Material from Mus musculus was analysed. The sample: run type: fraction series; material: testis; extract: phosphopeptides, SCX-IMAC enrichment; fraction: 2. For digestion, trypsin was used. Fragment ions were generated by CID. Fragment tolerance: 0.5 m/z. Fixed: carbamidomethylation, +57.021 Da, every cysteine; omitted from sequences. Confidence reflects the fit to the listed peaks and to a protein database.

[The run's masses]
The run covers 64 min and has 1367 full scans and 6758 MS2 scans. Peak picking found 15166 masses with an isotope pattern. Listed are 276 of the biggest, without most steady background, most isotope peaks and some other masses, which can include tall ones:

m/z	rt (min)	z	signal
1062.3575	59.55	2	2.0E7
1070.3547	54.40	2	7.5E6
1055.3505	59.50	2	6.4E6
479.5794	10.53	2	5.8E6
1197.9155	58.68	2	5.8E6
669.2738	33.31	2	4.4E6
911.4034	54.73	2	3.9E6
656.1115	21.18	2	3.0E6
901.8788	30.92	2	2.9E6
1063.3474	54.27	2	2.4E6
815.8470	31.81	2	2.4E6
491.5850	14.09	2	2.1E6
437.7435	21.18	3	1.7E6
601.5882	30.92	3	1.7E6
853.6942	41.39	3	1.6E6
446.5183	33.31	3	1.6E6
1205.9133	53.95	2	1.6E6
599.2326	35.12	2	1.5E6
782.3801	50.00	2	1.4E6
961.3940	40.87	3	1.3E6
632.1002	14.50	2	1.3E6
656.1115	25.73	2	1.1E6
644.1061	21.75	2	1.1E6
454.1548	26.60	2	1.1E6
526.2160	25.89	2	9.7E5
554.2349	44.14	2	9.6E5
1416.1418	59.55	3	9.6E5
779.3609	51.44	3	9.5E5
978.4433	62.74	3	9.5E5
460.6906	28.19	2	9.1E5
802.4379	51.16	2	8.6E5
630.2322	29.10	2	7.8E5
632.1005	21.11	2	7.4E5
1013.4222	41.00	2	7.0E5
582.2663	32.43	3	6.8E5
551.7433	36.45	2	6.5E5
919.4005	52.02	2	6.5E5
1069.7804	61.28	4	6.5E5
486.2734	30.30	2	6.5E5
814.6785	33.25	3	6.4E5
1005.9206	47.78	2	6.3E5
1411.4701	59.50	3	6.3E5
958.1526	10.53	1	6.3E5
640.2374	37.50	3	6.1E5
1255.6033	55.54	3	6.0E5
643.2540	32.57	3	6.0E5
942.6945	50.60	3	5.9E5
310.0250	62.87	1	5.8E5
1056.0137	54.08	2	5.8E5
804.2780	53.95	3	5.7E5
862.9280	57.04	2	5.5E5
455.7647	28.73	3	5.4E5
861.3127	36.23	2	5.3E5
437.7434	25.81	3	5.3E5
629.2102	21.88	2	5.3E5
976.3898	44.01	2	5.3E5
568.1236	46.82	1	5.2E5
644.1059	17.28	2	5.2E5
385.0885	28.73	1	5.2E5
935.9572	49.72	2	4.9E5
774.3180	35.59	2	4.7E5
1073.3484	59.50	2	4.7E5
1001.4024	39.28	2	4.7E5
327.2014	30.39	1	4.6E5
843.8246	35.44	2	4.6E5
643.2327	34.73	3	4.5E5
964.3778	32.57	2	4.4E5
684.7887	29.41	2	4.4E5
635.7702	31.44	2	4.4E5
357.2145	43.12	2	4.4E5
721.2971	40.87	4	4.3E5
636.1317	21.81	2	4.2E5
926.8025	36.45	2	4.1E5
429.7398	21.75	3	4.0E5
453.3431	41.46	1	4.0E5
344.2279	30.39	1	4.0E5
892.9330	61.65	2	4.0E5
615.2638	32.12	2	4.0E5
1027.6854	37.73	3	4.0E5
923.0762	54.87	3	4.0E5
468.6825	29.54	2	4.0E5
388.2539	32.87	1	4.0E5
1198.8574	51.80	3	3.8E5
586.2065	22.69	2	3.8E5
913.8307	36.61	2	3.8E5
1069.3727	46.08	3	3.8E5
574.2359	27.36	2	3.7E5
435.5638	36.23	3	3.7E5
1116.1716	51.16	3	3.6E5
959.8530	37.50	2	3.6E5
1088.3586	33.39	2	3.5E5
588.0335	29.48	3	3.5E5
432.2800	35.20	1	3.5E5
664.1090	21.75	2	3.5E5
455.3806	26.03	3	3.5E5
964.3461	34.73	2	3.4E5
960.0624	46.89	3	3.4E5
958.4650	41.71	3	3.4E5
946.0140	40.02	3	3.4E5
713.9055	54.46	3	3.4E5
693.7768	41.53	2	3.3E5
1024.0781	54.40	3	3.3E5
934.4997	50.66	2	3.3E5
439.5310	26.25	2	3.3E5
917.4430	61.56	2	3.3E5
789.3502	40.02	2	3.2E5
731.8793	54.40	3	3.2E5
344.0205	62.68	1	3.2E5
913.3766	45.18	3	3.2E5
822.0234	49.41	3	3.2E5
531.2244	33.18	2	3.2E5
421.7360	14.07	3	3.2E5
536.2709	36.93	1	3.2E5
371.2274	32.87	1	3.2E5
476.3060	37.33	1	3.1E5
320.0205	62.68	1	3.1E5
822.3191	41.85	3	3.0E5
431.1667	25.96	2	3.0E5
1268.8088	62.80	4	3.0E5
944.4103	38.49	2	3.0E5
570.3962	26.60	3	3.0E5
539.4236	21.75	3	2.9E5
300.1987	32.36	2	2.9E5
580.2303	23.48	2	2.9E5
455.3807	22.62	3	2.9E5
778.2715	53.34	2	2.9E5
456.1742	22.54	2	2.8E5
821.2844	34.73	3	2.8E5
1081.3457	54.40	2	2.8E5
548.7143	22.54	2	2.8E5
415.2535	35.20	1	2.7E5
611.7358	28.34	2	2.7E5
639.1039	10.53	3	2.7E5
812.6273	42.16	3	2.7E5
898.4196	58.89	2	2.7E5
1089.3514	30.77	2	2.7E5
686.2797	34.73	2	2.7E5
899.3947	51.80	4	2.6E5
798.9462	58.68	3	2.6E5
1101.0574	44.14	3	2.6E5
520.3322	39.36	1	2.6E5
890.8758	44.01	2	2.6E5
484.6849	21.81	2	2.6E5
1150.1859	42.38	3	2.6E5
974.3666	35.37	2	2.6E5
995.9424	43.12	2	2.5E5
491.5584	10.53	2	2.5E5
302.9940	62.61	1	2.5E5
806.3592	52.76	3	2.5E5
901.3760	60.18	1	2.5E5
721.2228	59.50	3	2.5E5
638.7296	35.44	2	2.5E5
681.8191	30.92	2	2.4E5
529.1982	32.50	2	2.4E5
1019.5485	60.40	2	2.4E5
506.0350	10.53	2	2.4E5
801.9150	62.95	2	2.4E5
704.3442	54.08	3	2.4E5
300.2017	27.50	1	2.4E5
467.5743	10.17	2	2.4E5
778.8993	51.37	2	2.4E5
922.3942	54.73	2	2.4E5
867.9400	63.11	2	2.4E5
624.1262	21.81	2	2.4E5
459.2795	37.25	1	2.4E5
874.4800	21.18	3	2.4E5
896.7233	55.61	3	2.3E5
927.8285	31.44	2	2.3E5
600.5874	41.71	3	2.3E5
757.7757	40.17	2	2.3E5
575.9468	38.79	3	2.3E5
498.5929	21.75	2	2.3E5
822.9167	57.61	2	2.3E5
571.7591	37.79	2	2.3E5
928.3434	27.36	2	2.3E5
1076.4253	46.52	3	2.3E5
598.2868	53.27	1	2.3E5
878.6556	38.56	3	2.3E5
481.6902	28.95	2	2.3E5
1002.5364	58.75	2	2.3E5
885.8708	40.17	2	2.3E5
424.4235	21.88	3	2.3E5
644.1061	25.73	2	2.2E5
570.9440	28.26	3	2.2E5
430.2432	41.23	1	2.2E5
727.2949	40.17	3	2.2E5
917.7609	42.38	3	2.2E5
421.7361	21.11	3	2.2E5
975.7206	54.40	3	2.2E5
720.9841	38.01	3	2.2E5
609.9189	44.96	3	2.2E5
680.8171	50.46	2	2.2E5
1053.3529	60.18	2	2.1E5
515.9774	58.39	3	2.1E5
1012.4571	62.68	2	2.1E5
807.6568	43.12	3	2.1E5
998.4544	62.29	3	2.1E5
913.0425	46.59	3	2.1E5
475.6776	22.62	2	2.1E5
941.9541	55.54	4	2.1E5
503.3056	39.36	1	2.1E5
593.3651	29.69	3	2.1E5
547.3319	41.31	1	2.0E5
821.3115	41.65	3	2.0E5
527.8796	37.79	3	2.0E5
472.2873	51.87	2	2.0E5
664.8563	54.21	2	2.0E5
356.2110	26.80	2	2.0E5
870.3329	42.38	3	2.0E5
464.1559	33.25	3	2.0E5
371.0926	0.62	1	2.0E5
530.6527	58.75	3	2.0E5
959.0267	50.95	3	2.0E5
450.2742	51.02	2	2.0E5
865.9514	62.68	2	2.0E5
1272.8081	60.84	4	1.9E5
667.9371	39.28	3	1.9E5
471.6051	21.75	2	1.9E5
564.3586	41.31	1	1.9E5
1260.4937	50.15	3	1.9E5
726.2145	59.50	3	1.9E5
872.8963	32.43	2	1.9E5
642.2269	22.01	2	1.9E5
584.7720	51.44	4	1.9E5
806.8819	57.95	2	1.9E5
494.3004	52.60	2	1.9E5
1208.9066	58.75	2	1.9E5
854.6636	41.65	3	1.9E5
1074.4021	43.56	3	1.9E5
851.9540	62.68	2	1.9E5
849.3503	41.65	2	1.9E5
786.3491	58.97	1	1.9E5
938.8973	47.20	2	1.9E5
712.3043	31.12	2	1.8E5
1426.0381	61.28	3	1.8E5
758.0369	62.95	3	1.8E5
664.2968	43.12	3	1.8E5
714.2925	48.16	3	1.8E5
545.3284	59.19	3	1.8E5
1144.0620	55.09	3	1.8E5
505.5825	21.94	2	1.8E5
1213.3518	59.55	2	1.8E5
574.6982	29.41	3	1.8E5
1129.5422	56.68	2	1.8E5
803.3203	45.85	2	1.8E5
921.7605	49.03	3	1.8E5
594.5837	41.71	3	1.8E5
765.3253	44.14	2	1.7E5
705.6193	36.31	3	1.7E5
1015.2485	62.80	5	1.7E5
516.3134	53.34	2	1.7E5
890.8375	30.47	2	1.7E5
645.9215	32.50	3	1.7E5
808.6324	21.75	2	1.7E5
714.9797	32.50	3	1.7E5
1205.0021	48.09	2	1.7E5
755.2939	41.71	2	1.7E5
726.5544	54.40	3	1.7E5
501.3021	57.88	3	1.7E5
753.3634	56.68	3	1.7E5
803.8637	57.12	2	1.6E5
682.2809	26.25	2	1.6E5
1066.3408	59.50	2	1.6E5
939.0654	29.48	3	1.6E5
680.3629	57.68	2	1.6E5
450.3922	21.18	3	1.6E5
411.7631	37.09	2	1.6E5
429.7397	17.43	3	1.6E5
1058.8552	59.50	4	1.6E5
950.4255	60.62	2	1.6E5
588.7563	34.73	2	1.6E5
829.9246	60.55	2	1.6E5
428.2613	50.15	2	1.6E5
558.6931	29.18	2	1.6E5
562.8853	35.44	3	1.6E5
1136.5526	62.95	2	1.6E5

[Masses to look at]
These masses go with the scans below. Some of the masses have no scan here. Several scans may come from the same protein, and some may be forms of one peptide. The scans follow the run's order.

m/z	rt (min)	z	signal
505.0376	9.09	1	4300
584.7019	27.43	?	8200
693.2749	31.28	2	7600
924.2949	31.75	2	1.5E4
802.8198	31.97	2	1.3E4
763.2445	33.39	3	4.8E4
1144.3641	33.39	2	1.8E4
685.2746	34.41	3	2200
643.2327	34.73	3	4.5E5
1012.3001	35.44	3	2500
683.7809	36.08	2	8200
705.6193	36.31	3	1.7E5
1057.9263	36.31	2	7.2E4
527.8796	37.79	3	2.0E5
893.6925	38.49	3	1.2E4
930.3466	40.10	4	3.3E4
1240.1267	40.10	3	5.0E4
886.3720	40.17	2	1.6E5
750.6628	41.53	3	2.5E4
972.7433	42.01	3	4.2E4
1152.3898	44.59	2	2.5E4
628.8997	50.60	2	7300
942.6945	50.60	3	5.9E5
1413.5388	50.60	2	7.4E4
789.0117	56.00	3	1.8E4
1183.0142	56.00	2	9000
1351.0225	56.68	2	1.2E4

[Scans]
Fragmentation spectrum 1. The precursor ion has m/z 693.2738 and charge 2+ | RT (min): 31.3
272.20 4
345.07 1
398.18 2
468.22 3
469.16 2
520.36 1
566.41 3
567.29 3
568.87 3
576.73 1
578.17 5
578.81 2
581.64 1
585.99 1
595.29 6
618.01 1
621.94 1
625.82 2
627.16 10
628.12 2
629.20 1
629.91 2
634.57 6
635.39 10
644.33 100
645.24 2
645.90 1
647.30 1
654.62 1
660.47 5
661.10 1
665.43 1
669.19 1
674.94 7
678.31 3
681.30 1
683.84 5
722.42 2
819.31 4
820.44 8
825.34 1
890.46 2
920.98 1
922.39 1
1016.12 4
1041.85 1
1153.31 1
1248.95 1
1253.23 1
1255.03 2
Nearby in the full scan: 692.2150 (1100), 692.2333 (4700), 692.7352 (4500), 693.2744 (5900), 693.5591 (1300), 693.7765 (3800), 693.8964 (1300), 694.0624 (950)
Top candidate: (pyro)-QRMS(ph)PGVAGS(ph)PR (almost certain)
Assigned peaks: y2 (272.20), b4-H3PO4 (468.22), b4 (566.41), y5 (567.29), a5 (635.39), precursor-H3PO4^2 (644.33), y8-H3PO4 (722.42), b7 (819.31), y8 (820.44), b8 (890.46)

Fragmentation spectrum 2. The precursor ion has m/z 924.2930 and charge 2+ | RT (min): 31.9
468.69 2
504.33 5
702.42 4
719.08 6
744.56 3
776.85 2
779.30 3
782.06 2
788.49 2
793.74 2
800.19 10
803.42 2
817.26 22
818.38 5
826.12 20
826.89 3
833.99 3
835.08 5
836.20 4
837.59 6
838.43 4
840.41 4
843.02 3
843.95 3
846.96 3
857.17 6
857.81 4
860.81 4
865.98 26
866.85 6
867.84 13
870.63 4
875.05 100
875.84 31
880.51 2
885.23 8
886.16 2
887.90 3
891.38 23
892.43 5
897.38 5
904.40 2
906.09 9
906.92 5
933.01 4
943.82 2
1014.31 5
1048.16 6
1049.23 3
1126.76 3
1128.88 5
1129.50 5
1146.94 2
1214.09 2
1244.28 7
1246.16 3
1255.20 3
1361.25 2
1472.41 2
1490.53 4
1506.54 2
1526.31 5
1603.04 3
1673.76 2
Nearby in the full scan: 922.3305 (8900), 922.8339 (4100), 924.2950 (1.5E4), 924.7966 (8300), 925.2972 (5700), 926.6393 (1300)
Top candidate: SSM(ox)S(ph)DDDVDS(ph)EDELK (highly likely); SS(ph)M(ox)SDDDVDS(ph)EDELK (less likely)
These differ only in where the modification sits.
Assigned peaks, assuming the first: y4 (504.33), y6-H3PO4 (702.42), b6 (719.08), y6 (800.19), y7-H3PO4 (817.26), y7-H3PO4 M+1 (818.38), b7 (833.99), b8-H3PO4 (835.08), b8-H3PO4 M+1 (836.20), precursor-H3PO4^2 (875.05), b8 (933.01), y8 (1014.31), b9 (1048.16), b9 M+1 (1049.23), y9 (1129.50), y10 (1244.28), b11-H3PO4 (1246.16), b12-H3PO4 (1361.25), y12 (1526.31)

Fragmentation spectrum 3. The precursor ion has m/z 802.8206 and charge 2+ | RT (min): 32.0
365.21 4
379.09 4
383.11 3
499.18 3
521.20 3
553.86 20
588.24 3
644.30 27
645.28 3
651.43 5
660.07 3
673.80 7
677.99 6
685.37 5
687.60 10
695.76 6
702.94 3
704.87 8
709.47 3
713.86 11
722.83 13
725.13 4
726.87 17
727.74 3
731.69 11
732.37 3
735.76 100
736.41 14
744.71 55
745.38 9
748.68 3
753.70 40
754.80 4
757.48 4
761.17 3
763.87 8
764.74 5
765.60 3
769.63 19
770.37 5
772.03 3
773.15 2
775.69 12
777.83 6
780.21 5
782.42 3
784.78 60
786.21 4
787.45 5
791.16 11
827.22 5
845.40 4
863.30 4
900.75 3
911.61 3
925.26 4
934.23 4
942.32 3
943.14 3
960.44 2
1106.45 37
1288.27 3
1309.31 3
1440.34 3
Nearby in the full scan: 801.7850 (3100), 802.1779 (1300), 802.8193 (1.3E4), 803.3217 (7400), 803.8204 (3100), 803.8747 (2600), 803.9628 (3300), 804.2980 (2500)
Top candidate: ETTS(ph)PPTS(ph)PPATMK (more likely than not); ETTS(ph)PPT(ph)SPPATMK (less likely); ET(ph)TSPPTS(ph)PPATMK (less likely)
These differ only in where the modification sits.
Assigned peaks, assuming the first: y3 (379.09), b4 (499.18), y10^2 (553.86), y6 (644.30), y6 M+1 (645.28), y12^2 (687.60), precursor-H3PO4^2 (753.70), b8-H3PO4 (863.30), y9-H3PO4 (911.61), b9-H3PO4 (960.44), y10 (1106.45)

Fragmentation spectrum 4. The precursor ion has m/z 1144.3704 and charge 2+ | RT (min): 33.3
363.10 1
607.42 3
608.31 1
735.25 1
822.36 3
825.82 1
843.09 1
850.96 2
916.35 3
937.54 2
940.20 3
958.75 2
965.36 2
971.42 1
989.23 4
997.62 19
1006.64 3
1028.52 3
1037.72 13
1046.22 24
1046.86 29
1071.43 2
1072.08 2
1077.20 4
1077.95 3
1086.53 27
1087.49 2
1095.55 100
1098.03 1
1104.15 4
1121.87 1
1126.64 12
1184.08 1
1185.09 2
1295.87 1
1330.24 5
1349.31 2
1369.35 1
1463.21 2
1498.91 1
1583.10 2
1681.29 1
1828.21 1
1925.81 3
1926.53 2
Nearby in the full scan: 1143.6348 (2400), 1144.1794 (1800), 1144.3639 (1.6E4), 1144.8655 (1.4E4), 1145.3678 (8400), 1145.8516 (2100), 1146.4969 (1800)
Top candidate: LFDS(ph)S(ph)DDEDS(ph)DSKEDSTR (more likely than not)
Assigned peaks: y5 (607.42), y5 M+1 (608.31), y7 (822.36), y8 (937.54), b7 (940.20), y16-H3PO4^2 (965.36), b8-H3PO4 (971.42), y9-H3PO4 (1006.64), y9-H2O or b9-H3PO4 (1086.53), precursor-H3PO4^2 (1095.55), b15 (1925.81)

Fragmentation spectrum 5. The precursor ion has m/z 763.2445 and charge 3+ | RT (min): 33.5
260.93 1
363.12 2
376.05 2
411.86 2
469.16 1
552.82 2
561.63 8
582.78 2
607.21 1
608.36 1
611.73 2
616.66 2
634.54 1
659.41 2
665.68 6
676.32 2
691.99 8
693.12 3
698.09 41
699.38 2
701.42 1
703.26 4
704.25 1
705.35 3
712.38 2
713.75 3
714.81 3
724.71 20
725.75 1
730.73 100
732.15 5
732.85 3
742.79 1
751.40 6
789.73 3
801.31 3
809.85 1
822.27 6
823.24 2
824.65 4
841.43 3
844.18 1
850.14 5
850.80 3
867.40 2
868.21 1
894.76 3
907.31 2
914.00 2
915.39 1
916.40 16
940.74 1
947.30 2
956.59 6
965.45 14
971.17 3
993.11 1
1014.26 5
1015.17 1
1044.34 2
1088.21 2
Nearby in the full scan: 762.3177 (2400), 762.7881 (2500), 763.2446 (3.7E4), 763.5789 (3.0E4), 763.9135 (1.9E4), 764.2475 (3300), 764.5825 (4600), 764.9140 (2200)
Top candidate: LFDS(ph)S(ph)DDEDS(ph)DSKEDSTR (highly likely)
Assigned peaks: b3 (376.05), y7^2 (411.86), y9^2 (552.82), y10-H3PO4^2 (561.63), b11-H2O^2 (724.71), precursor-H3PO4^3 (730.73), y13^2 (789.73), y7 (822.27), y7 M+1 (823.24), b13^2 (841.43), y16-H3PO4^2 (965.45), b8-H3PO4 (971.17), y16^2 (1014.26)

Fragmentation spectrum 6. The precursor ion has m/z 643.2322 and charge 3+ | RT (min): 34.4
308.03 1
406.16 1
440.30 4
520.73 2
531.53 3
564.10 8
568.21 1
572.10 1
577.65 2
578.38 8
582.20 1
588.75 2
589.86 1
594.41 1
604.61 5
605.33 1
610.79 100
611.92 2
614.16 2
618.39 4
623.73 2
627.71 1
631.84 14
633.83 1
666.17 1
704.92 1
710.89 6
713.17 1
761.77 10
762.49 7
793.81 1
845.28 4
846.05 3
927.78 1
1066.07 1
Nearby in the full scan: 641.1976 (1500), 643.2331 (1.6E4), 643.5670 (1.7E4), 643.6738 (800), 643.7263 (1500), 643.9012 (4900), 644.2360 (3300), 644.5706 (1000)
Top candidate: S(ph)AS(ph)PYPTHCLSS(ph)PQR (more likely than not); S(ph)AS(ph)PYPTHCLS(ph)SPQR (less likely)
These differ only in where the modification sits.
Assigned peaks, assuming the first: y13-H3PO4^3 (531.53), y13^3 (564.10), precursor-H3PO4^3 (610.79), y10^2 (631.84), y12^2 (761.77), y13^2 (845.28)

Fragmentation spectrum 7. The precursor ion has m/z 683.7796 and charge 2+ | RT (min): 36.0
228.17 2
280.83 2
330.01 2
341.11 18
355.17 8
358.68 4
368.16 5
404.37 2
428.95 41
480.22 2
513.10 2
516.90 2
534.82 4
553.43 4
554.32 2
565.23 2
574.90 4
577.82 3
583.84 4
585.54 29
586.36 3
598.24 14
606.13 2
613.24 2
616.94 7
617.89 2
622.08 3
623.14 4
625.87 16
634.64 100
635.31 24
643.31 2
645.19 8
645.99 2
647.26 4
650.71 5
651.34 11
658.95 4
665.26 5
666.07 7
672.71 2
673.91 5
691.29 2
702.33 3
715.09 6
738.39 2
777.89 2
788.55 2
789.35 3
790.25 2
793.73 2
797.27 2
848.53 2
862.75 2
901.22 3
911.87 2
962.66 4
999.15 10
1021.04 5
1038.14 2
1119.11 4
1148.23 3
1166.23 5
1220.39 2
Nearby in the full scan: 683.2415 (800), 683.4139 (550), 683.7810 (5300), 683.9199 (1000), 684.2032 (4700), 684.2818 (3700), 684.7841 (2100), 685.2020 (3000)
Top candidate: SLS(ph)PLSGT(ph)TDTK (about even); SLS(ph)PLSGTT(ph)DTK (less likely); SLS(ph)PLSGTTDT(ph)K (less likely); SLS(ph)PLS(ph)GTTDTK (less likely)
These differ only in where the modification sits.
Assigned peaks, assuming the first: b3 (368.16), b5-H3PO4 (480.22), y10^2 (583.84), precursor-H3PO4^2 (634.64), y5 (645.19), b6-H2O (647.26), b6 (665.26), y7-H3PO4 (691.29), y6 (702.33), y7 (789.35), y7 M+1 (790.25), y9-H3PO4 (901.22), y9 (999.15), b10 (1119.11), y10-H2O (1148.23), y10 (1166.23), b11 (1220.39)

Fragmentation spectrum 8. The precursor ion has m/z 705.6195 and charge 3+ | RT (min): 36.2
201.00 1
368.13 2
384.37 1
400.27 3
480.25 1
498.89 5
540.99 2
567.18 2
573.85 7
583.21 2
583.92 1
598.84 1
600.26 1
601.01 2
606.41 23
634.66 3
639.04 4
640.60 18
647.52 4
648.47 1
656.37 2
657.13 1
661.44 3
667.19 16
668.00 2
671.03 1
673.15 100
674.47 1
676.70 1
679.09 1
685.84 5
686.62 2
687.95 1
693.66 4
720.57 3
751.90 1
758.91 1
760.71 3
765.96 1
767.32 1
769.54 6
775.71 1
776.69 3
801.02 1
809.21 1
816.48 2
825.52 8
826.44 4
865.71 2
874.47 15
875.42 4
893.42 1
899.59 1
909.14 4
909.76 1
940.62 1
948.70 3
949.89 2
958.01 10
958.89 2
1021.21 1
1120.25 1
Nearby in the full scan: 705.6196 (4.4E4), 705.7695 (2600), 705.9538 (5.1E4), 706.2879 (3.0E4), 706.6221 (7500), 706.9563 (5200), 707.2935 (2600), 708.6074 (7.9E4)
Top candidate: SLS(ph)PLS(ph)GTTDTKAES(ph)PAGR (about even); SLS(ph)PLSGT(ph)TDTKAES(ph)PAGR (less likely); SLS(ph)PLSGTT(ph)DTKAES(ph)PAGR (less likely); SLS(ph)PLSGTTDT(ph)KAES(ph)PAGR (less likely)
These differ only in where the modification sits.
Assigned peaks, assuming the first: b3 (368.13), y4 (400.27), y9^2 (498.89), y17-H3PO4^3 or y11^2 (606.41), y17^3 (639.04), b13-H3PO4^2 (661.44), precursor-H3PO4^3 (673.15), y13^2 (685.84), y14-H3PO4^2 (720.57), y14^2 (769.54), y16-H3PO4^2 (825.52), y16^2 (874.47), y17-H3PO4^2 (909.14), y17^2 (958.01)

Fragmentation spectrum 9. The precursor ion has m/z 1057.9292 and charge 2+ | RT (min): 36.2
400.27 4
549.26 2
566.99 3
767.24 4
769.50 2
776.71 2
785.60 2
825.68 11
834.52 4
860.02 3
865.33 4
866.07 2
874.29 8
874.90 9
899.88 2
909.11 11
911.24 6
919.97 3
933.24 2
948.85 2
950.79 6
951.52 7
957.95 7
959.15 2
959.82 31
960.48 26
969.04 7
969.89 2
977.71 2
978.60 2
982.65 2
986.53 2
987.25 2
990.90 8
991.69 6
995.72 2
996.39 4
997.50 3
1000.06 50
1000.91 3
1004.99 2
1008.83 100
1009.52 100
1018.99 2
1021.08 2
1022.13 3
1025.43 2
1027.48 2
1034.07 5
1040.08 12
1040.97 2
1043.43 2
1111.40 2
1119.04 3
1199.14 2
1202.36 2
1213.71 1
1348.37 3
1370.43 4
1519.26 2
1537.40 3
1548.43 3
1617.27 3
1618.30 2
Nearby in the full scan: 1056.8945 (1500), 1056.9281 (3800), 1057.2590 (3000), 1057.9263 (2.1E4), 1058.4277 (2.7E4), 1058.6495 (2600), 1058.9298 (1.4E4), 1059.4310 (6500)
Top candidate: SLS(ph)PLS(ph)GTTDTKAES(ph)PAGR (more likely than not); SLS(ph)PLSGTT(ph)DTKAES(ph)PAGR (less likely); SLS(ph)PLSGT(ph)TDTKAES(ph)PAGR (less likely)
These differ only in where the modification sits.
Assigned peaks, assuming the first: y4 (400.27), y5-H2O (549.26), y5 (566.99), y7 (767.24), y15^2 or y16-H3PO4^2 (825.68), y16^2 (874.29), y17-H3PO4^2 (909.11), y17^2 (957.95), y9 (996.39), y9 M+1 (997.50), precursor-H3PO4^2 (1008.83), b11-H2O (1202.36), b12 (1348.37), y13 (1370.43), y14 (1537.40), b14 (1548.43)

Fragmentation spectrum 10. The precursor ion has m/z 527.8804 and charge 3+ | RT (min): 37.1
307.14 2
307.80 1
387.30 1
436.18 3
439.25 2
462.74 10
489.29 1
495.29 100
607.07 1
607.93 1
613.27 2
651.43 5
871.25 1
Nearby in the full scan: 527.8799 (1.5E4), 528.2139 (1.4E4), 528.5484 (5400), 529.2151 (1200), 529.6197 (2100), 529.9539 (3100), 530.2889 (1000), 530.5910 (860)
Top candidate: S(ph)LSRT(ph)PS(ph)PPPFR (about even); S(ph)LS(ph)RTPS(ph)PPPFR (less likely); SLS(ph)RT(ph)PS(ph)PPPFR (less likely)
These differ only in where the modification sits.
Assigned peaks, assuming the first: y5^2 (307.14), b7-H3PO4^2 (436.18), y7^2 (439.25), precursor-H3PO4^3 (495.29), y5 (613.27), y10^2 (651.43), b7-H3PO4 (871.25)

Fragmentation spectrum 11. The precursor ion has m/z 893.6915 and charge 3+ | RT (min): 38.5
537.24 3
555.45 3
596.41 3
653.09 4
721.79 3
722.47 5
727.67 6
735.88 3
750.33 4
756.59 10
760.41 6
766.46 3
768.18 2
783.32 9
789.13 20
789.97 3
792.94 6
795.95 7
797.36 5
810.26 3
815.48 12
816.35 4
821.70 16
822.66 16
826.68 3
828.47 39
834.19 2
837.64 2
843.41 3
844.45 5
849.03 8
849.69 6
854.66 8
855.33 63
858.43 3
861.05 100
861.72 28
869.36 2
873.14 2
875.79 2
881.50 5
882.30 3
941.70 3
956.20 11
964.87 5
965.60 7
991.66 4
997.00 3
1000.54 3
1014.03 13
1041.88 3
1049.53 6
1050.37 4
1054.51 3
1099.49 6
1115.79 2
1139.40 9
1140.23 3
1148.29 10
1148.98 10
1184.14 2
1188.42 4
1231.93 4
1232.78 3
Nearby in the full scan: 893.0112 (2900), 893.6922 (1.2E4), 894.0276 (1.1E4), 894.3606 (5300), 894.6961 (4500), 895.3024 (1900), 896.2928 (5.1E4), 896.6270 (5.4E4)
Top candidate: SES(ph)PTADS(ph)DASS(ph)LHEQPQQIAIK (about even); SES(ph)PTADS(ph)DAS(ph)SLHEQPQQIAIK (less likely); S(ph)ESPTADS(ph)DASS(ph)LHEQPQQIAIK (less likely); SESPT(ph)ADS(ph)DASS(ph)LHEQPQQIAIK (less likely)
These differ only in where the modification sits.
Assigned peaks, assuming the first: b7 (768.18), y7 (797.36), y14^2 (815.48), y21^3 (821.70), b15-H3PO4^2 (828.47), precursor-H3PO4^3 (861.05), y16^2 (956.20), y17^2 (1014.03), y18^2 (1049.53), y20-H2O^2 (1139.40), y20^2 (1148.98)

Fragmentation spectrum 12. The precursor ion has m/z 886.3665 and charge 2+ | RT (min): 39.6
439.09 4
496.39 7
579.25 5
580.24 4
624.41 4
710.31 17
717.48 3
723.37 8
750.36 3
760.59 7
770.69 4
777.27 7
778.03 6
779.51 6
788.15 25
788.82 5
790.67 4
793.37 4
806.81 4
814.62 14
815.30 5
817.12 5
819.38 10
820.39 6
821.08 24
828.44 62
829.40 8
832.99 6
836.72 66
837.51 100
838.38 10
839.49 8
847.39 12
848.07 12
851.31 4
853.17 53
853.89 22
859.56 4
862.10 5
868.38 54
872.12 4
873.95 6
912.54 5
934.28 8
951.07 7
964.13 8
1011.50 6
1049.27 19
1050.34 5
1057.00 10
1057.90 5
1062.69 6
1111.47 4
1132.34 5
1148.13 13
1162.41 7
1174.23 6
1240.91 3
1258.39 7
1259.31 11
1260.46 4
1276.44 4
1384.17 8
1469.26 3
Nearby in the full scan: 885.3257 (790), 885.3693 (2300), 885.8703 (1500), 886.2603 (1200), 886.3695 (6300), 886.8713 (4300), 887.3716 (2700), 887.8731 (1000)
Top candidate: APDVLQVDGS(ph)PSSS(ph)PR (more likely than not); APDVLQVDGS(ph)PSS(ph)SPR (less likely); APDVLQVDGS(ph)PS(ph)SSPR (less likely)
These differ only in where the modification sits.
Assigned peaks, assuming the first: y3 (439.09), b6 (624.41), y6 (710.31), b7 (723.37), precursor-H3PO4^2 (837.51), y8 (934.28), y9 (1049.27), y11-H2O (1258.39), y11-NH3 (1259.31), y11-NH3 M+1 (1260.46), y11 (1276.44)

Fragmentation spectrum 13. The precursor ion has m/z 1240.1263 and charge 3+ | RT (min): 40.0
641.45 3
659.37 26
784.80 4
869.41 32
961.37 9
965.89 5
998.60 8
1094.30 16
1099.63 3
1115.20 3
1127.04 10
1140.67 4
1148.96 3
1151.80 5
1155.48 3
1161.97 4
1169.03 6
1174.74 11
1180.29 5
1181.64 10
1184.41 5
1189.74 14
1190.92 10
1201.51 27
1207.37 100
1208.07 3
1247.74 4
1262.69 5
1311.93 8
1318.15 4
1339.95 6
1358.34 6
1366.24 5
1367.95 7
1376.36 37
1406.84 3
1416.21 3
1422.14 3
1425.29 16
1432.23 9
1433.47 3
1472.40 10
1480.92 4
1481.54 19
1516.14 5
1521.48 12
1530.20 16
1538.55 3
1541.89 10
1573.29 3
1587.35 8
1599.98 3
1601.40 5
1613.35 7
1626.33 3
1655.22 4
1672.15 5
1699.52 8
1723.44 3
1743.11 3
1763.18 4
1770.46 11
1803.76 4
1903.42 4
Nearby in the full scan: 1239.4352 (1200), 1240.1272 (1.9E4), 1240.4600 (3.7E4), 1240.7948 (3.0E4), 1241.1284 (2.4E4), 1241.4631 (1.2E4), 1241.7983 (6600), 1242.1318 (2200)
Top candidate: SQSELDDQHDYDS(ph)VAS(ph)DEDT(ph)DQEPLPSAGATR (highly likely)
Assigned peaks: y7 (659.37), y15-H3PO4^2 (784.80), y9 (869.41), y18-H3PO4^2 (961.37), y10 (998.60), y20-H3PO4^2 (1094.30), b19^2 (1148.96), b10 (1155.48), precursor-H3PO4^3 (1207.37), b21-H3PO4^2 (1247.74), b22-H3PO4^2 (1311.93), y23^2 (1339.95), b23-H3PO4^2 (1376.36), b24-H3PO4^2 or b23^2 (1425.29), y25^2 (1472.40), b25-H3PO4^2 or y26-H3PO4^2 (1481.54), y26^2 or b26-H3PO4^2 (1530.20), y27-H3PO4^2 (1538.55), y27^2 (1587.35), b14 (1699.52), b15 (1770.46)

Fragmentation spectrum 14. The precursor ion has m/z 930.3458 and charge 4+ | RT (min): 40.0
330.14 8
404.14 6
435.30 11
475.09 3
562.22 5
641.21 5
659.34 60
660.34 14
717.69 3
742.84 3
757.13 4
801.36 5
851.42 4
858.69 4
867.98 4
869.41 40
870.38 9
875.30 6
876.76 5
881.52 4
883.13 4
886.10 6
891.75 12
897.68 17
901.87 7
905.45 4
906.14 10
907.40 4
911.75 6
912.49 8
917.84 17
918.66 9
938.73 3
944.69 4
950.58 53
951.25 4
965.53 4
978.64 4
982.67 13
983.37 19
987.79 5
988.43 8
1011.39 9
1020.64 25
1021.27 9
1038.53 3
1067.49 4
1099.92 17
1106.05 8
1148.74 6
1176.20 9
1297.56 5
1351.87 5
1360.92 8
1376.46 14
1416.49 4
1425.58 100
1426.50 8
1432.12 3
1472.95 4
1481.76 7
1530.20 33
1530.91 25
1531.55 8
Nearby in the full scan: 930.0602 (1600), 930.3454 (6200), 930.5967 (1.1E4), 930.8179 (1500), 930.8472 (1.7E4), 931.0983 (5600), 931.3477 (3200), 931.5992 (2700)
Top candidate: SQSELDDQHDYDS(ph)VAS(ph)DEDT(ph)DQEPLPSAGATR (less likely); SQS(ph)ELDDQHDYDSVAS(ph)DEDT(ph)DQEPLPSAGATR (less likely); SQS(ph)ELDDQHDYDS(ph)VASDEDT(ph)DQEPLPSAGATR (less likely); SQS(ph)ELDDQHDYDS(ph)VAS(ph)DEDTDQEPLPSAGATR (less likely)
These differ only in where the modification sits.
Assigned peaks, assuming the first: y9^2 (435.30), y5 (475.09), y6 (562.22), y7 (659.34), y9-H2O (851.42), y9 (869.41), y9 M+1 (870.38), y16^2 (891.75), precursor-H3PO4^4 (906.14), y19-H3PO4^2 (1011.39), y26^3 (1020.64), b19-H3PO4^2 (1099.92), b22^2 (1360.92), b23-H3PO4^2 (1376.46), b23^2 (1425.58), b25-H3PO4^2 (1481.76), y26^2 or b26-H3PO4^2 (1530.20), b25^2 (1530.91)

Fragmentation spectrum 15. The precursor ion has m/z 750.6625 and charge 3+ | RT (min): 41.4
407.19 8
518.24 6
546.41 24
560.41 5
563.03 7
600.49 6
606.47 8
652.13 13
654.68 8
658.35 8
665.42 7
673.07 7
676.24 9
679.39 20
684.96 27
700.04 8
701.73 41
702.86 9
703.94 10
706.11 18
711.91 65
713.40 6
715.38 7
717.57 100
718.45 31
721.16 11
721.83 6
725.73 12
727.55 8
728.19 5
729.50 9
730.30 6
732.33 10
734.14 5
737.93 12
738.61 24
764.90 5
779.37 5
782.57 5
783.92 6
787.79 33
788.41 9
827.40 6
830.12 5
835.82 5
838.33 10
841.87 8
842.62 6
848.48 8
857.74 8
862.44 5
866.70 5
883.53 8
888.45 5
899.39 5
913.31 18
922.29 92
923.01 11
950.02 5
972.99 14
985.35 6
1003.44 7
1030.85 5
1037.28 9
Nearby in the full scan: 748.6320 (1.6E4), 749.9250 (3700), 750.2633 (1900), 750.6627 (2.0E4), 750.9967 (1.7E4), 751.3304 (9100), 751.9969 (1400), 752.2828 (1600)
Top candidate: SAFTPATATGSS(ph)PS(ph)PVLGQGEK (about even); SAFTPATATGS(ph)SPS(ph)PVLGQGEK (less likely); SAFTPATATGS(ph)S(ph)PSPVLGQGEK (less likely)
These differ only in where the modification sits.
Assigned peaks, assuming the first: b4 (407.19), y5 (518.24), y10^2 (546.41), b7-H2O (658.35), b7 (676.24), y13^2 (701.73), b15-H3PO4^2 (711.91), y7-NH3 (713.40), b8-H2O (729.50), y15^2 (787.79), y8 (827.40), y16^2 (838.33), b9 (848.48), y18^2 (922.29), y19^2 (972.99), b21-H3PO4^2 (1003.44)

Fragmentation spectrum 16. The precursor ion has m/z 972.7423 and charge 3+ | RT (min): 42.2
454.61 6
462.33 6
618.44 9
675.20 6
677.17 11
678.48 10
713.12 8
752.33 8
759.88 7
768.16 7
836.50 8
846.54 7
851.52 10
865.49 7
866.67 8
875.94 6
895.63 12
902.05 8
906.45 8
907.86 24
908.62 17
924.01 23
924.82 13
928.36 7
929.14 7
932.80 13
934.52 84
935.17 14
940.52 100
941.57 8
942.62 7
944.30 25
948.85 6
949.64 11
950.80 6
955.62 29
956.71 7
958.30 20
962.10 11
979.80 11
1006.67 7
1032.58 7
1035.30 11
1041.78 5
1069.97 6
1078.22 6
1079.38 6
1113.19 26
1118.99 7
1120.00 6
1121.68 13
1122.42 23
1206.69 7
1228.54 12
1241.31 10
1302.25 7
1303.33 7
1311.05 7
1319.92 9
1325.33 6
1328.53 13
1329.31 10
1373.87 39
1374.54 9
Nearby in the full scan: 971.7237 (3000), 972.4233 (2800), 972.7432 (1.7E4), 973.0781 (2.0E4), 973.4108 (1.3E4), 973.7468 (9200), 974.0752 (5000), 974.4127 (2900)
Top candidate: SQSSEGVSSLSSS(ph)PSNS(ph)LETQSQSLSR (less likely); SQSSEGVSSLSS(ph)S(ph)PSNSLETQSQSLSR (less likely); SQSSEGVSSLSSS(ph)PS(ph)NSLETQSQSLSR (less likely); SQSSEGVSSLSS(ph)SPSNS(ph)LETQSQSLSR (less likely)
These differ only in where the modification sits.
Assigned peaks, assuming the first: b7 (675.20), y6 (677.17), b16-H3PO4^2 (752.33), y8 (906.45), y16^2 (934.52), precursor-H3PO4^3 (940.52), b10-H2O (944.30), b10 (962.10), y9 (1035.30), y20^2 or y21-H3PO4^2 (1121.68), b13 (1303.33), b25^2 (1328.53)

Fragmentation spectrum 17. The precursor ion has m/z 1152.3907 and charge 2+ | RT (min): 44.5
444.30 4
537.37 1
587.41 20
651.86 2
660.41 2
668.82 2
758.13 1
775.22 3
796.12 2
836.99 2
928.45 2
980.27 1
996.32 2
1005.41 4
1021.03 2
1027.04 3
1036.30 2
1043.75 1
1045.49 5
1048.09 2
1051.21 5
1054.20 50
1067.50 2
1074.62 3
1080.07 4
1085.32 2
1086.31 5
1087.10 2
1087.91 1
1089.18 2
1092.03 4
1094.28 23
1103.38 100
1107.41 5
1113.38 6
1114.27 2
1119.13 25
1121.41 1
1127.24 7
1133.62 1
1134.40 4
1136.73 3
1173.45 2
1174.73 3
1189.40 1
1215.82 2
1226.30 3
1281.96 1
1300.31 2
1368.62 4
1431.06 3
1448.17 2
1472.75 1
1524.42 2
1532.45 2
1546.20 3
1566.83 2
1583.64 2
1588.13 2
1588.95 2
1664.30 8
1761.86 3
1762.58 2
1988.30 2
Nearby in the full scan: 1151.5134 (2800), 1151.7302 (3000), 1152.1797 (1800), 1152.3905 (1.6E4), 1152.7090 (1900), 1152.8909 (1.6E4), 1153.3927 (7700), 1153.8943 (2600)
Top candidate: LPYS(ph)DGYSDAS(ph)DDS(ph)FPEAK (about even); LPYSDGYS(ph)DAS(ph)DDS(ph)FPEAK (less likely)
These differ only in where the modification sits.
Assigned peaks, assuming the first: y4 (444.30), y6-H3PO4 (660.41), y7-H3PO4 (775.22), y13^2 (796.12), b9-H3PO4 (980.27), b10-H3PO4 (1051.21), precursor-H3PO4^2 (1103.38), y10 (1226.30), b13 (1546.20), b15-H3PO4 (1762.58)

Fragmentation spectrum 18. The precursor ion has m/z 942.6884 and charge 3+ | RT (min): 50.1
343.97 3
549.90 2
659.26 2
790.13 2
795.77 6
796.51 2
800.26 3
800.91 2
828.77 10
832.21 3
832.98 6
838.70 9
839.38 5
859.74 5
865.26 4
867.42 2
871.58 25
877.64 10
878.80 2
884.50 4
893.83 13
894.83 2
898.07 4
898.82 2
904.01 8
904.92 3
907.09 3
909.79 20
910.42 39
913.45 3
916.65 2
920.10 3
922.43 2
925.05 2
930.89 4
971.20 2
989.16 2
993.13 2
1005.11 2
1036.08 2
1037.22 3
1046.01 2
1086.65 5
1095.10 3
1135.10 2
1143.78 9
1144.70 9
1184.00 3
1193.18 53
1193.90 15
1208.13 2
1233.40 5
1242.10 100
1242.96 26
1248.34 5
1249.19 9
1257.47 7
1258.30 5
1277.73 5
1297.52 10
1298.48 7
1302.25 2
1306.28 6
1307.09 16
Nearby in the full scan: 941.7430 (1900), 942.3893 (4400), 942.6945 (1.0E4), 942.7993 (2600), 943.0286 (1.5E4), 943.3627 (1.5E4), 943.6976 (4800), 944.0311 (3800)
Top candidate: TLEPVDTEEDS(ph)DAS(ph)DEDS(ph)LHLLR (highly likely)
Assigned peaks: y20^3 (828.77), b8-H2O (867.42), y21^3 (871.58), y14^2 (907.09), precursor-H3PO4^3 (910.42), y15-H3PO4^2 (922.43), y17^2 (1086.65), y18-H3PO4^2 (1095.10), y18^2 (1143.78), y19^2 (1193.90), y20^2 (1242.10), y21-H3PO4^2 (1257.47), b22-H3PO4^2 (1277.73), y21-H2O^2 (1297.52)

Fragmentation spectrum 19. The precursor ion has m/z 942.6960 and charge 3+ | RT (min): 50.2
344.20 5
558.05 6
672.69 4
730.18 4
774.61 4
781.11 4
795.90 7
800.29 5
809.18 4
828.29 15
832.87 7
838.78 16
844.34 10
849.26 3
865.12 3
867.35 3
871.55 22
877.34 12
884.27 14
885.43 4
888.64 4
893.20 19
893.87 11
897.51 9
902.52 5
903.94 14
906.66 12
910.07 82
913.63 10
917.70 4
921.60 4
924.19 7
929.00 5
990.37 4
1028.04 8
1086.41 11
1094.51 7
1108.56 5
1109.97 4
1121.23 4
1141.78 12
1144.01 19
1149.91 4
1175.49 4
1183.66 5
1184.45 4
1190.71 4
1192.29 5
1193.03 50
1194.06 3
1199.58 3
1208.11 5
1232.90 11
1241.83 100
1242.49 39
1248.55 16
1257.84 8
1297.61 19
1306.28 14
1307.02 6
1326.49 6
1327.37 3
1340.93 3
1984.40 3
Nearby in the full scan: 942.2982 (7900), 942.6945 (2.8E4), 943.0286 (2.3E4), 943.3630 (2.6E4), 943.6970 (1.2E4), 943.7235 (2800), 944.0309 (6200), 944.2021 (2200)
Same precursor as scan 18 and at about the same time. Shared peaks include scan 18's y14^2, y17^2, y18^2, y20^2, y20^3 and y21^3.
Top candidate: TLEPVDTEEDS(ph)DAS(ph)DEDS(ph)LHLLR (highly likely)
Assigned peaks: b3 (344.20), y10^2 (672.69), y20^3 (828.29), y21-H3PO4^3 (838.78), y13^2 (849.26), b8-H2O (867.35), y21^3 (871.55), y14^2 (906.66), precursor-H3PO4^3 (910.07), y17^2 (1086.41), y18^2 (1144.01), y20-H3PO4^2 or y19^2 (1193.03), y20-H2O^2 (1232.90), y20^2 (1241.83), y21-H3PO4^2 (1257.84), y21-H2O^2 (1297.61), y21^2 (1306.28)

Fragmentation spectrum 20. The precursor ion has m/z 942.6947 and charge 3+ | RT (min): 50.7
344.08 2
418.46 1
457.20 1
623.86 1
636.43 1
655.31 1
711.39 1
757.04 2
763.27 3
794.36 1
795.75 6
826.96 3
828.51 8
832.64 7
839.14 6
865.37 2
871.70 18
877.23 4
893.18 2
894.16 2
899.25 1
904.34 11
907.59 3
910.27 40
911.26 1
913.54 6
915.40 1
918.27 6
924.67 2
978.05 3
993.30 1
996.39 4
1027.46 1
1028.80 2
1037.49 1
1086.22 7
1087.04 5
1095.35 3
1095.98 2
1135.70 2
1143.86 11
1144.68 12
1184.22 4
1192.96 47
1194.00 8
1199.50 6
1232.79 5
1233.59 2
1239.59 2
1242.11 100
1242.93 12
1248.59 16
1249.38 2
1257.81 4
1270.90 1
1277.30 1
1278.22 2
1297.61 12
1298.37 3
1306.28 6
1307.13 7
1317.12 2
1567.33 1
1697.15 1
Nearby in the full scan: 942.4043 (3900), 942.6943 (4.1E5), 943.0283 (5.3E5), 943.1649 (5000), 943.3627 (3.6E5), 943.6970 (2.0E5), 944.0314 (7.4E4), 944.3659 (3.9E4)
Top candidate: TLEPVDTEEDS(ph)DAS(ph)DEDS(ph)LHLLR (about even); TLEPVDT(ph)EEDSDAS(ph)DEDS(ph)LHLLR (less likely); TLEPVDT(ph)EEDS(ph)DASDEDS(ph)LHLLR (less likely); TLEPVDT(ph)EEDS(ph)DAS(ph)DEDSLHLLR (less likely)
These differ only in where the modification sits.
Assigned peaks, assuming the first: y20^3 (828.51), y21^3 (871.70), precursor-H3PO4^3 (910.27), y17^2 (1086.22), y18^2 (1143.86), y19-H3PO4^2 or b19^2 (1144.68), y20-H3PO4^2 or y19^2 (1192.96), y20^2 (1242.11), y21-H3PO4^2 (1257.81), y21-H2O^2 (1297.61), y21^2 (1306.28)

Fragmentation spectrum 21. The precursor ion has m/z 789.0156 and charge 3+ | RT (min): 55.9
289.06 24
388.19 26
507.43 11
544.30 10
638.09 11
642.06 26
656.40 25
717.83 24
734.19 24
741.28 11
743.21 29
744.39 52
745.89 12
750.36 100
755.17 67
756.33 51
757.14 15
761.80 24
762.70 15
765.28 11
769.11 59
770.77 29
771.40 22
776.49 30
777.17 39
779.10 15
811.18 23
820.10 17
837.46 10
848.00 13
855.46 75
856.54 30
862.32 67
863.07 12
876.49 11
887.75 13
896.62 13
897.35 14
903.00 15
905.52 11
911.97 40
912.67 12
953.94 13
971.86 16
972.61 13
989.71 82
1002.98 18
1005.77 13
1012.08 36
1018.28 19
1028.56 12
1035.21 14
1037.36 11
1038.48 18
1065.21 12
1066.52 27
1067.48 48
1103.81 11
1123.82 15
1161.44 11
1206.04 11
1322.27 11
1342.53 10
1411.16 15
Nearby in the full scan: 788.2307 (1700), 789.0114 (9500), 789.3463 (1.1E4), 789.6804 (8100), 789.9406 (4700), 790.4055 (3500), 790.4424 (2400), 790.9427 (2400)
Top candidate: ENVSLLAEDLEES(ph)LTS(ph)SVGGR (about even); ENVSLLAEDLEES(ph)LTSS(ph)VGGR (less likely)
These differ only in where the modification sits.
Assigned peaks, assuming the first: y3 (289.06), y4 (388.19), y6-H3PO4 (544.30), y6 (642.06), b6 (656.40), y7 (743.21), y13^2 or b13^2 (755.17), y14-H3PO4^2 (770.77), y14^2 (820.10), y15^2 (855.46), b15^2 (862.32), y16-H2O^2 (903.00), y16^2 (911.97), b17^2 (989.71), y18^2 (1012.08), b10-H2O (1066.52), b19^2 (1067.48), b12 (1342.53)

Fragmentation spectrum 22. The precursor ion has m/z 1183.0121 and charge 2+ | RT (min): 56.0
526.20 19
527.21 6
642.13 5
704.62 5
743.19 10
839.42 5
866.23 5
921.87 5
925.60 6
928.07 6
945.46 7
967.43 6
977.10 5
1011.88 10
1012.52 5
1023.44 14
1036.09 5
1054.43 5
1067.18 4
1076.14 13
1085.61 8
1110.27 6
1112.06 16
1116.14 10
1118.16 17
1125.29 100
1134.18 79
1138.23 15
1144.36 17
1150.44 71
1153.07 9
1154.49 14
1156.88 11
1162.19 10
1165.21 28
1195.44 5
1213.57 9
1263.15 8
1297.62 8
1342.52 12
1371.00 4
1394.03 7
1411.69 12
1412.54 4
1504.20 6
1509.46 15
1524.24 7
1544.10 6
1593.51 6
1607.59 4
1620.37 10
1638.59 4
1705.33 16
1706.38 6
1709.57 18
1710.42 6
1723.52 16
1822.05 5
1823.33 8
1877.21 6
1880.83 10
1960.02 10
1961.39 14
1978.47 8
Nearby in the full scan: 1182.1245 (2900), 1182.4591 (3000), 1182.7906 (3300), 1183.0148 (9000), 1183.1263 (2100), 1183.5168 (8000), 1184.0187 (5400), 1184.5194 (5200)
Top candidate: ENVSLLAEDLEES(ph)LTSS(ph)VGGR (about even); ENVSLLAEDLEES(ph)LTS(ph)SVGGR (less likely); ENVSLLAEDLEESLT(ph)S(ph)SVGGR (less likely); ENVSLLAEDLEESLT(ph)SS(ph)VGGR (less likely)
These differ only in where the modification sits.
Assigned peaks, assuming the first: b5-NH3 (526.20), b5-NH3 M+1 (527.21), y6 (642.13), y7 (743.19), b8-NH3 (839.42), y18^2 (1011.88), y19-H3PO4^2 (1012.52), y9 (1023.44), y10-H3PO4 (1054.43), precursor-H3PO4^2 (1134.18), b11-H2O (1195.44), b11 (1213.57), b12 (1342.52), b13-H3PO4 or y13-H3PO4 (1411.69), y13 (1509.46), y14 (1638.59), y15 (1709.57), y15 M+1 (1710.42), b15 (1723.52)

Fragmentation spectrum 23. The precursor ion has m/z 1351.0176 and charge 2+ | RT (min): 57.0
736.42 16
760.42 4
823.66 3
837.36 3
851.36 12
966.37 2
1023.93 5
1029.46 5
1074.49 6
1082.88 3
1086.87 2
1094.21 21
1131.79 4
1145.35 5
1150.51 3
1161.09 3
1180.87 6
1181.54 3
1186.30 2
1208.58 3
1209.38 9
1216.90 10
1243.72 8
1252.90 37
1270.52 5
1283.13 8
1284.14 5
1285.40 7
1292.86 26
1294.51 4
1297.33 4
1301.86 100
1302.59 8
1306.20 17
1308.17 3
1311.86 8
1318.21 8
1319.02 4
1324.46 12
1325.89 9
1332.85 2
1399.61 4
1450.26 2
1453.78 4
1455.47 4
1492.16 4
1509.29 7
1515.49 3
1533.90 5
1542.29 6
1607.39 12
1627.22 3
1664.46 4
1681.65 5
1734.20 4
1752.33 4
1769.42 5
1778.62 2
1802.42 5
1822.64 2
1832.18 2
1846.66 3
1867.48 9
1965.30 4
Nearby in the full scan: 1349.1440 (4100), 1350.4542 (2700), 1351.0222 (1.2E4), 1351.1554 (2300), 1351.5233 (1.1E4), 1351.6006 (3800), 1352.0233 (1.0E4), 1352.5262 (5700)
Top candidate: GLAVAGGGES(ph)SDS(ph)EDDGWDIGYLDR (about even); GLAVAGGGES(ph)S(ph)DSEDDGWDIGYLDR (less likely); GLAVAGGGESS(ph)DS(ph)EDDGWDIGYLDR (less likely)
These differ only in where the modification sits.
Assigned peaks, assuming the first: y6 (736.42), y7 (851.36), b11 (966.37), y9 (1094.21), y21-H3PO4^2 (1131.79), y20^2 (1145.35), b13-H3PO4 (1150.51), y21^2 (1180.87), y10 (1209.38), y23-H3PO4^2 (1216.90), precursor-H3PO4^2 (1301.86), y11 (1324.46), b16-H3PO4 (1509.29), b16 (1607.39), b17 (1664.46), b19-H3PO4 (1867.48)

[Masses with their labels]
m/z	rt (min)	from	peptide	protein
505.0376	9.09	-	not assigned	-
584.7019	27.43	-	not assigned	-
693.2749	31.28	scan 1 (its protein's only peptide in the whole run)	(pyro)-QRMS(ph)PGVAGS(ph)PR	Ncoa2 (rests on one peptide)
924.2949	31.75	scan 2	SSM(ox)S(ph)DDDVDS(ph)EDELK (site uncertain)	Nol8
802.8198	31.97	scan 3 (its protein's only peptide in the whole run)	ETTS(ph)PPTS(ph)PPATMK (site uncertain)	Fsip2 (rests on one peptide)
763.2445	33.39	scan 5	LFDS(ph)S(ph)DDEDS(ph)DSKEDSTR	Nol8
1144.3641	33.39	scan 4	LFDS(ph)S(ph)DDEDS(ph)DSKEDSTR (uncertain)	Nol8, if the peptide is right
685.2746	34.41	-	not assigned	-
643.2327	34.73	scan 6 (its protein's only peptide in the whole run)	S(ph)AS(ph)PYPTHCLSS(ph)PQR (uncertain)	Zc3h13, if the peptide is right (rests on one peptide)
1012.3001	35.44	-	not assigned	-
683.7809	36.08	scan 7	SLS(ph)PLSGT(ph)TDTK (site uncertain)	Acin1
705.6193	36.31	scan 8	SLS(ph)PLS(ph)GTTDTKAES(ph)PAGR (site uncertain)	Acin1
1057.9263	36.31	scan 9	SLS(ph)PLS(ph)GTTDTKAES(ph)PAGR (site uncertain)	Acin1
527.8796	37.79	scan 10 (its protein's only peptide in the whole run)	S(ph)LSRT(ph)PS(ph)PPPFR (site uncertain)	Rsrc2 (rests on one peptide)
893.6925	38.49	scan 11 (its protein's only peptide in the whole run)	SES(ph)PTADS(ph)DASS(ph)LHEQPQQIAIK (site uncertain)	Mfap3l (rests on one peptide)
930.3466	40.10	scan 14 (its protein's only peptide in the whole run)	SQSELDDQHDYDS(ph)VAS(ph)DEDT(ph)DQEPLPSAGATR (only a guess)	Git1, if the peptide is right (rests on one peptide)
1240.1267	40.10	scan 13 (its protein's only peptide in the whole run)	SQSELDDQHDYDS(ph)VAS(ph)DEDT(ph)DQEPLPSAGATR	Git1 (rests on one peptide)
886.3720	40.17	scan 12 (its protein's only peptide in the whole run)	APDVLQVDGS(ph)PSSS(ph)PR (site uncertain)	Cux1 (rests on one peptide)
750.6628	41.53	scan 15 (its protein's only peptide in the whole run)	SAFTPATATGSS(ph)PS(ph)PVLGQGEK (site uncertain)	Itsn1 (rests on one peptide)
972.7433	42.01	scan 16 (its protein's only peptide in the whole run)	SQSSEGVSSLSSS(ph)PSNS(ph)LETQSQSLSR (only a guess)	Ube4b, if the peptide is right (rests on one peptide)
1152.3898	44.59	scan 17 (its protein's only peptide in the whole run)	LPYS(ph)DGYSDAS(ph)DDS(ph)FPEAK (only a guess)	Ctps2, if the peptide is right (rests on one peptide)
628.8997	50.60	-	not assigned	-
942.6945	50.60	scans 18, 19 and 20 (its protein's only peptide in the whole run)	TLEPVDTEEDS(ph)DAS(ph)DEDS(ph)LHLLR	Pwp2 (rests on one peptide)
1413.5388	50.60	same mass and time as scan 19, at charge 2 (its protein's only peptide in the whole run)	TLEPVDTEEDS(ph)DAS(ph)DEDS(ph)LHLLR	Pwp2 (rests on one peptide)
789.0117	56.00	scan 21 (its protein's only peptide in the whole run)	ENVSLLAEDLEES(ph)LTS(ph)SVGGR (site uncertain)	Nup133 (rests on one peptide)
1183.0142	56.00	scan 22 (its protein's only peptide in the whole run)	ENVSLLAEDLEES(ph)LTSS(ph)VGGR (site uncertain)	Nup133 (rests on one peptide)
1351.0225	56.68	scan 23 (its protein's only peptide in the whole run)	GLAVAGGGES(ph)SDS(ph)EDDGWDIGYLDR (site uncertain)	Asz1 (rests on one peptide)

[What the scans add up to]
- Scans 2 and 5: 2 peptides of Nucleolar protein 8 (Nol8, Q3UHX0). These scans cover residues 297-311 and 816-833 of its 1147 residues. Scan 4 may belong here too.
- Scans 7, 8 and 9: 2 peptides of Apoptotic chromatin condensation inducer in the nucleus (Acin1, Q9JIX8). These scans cover residues 477-495 of its 1338 residues.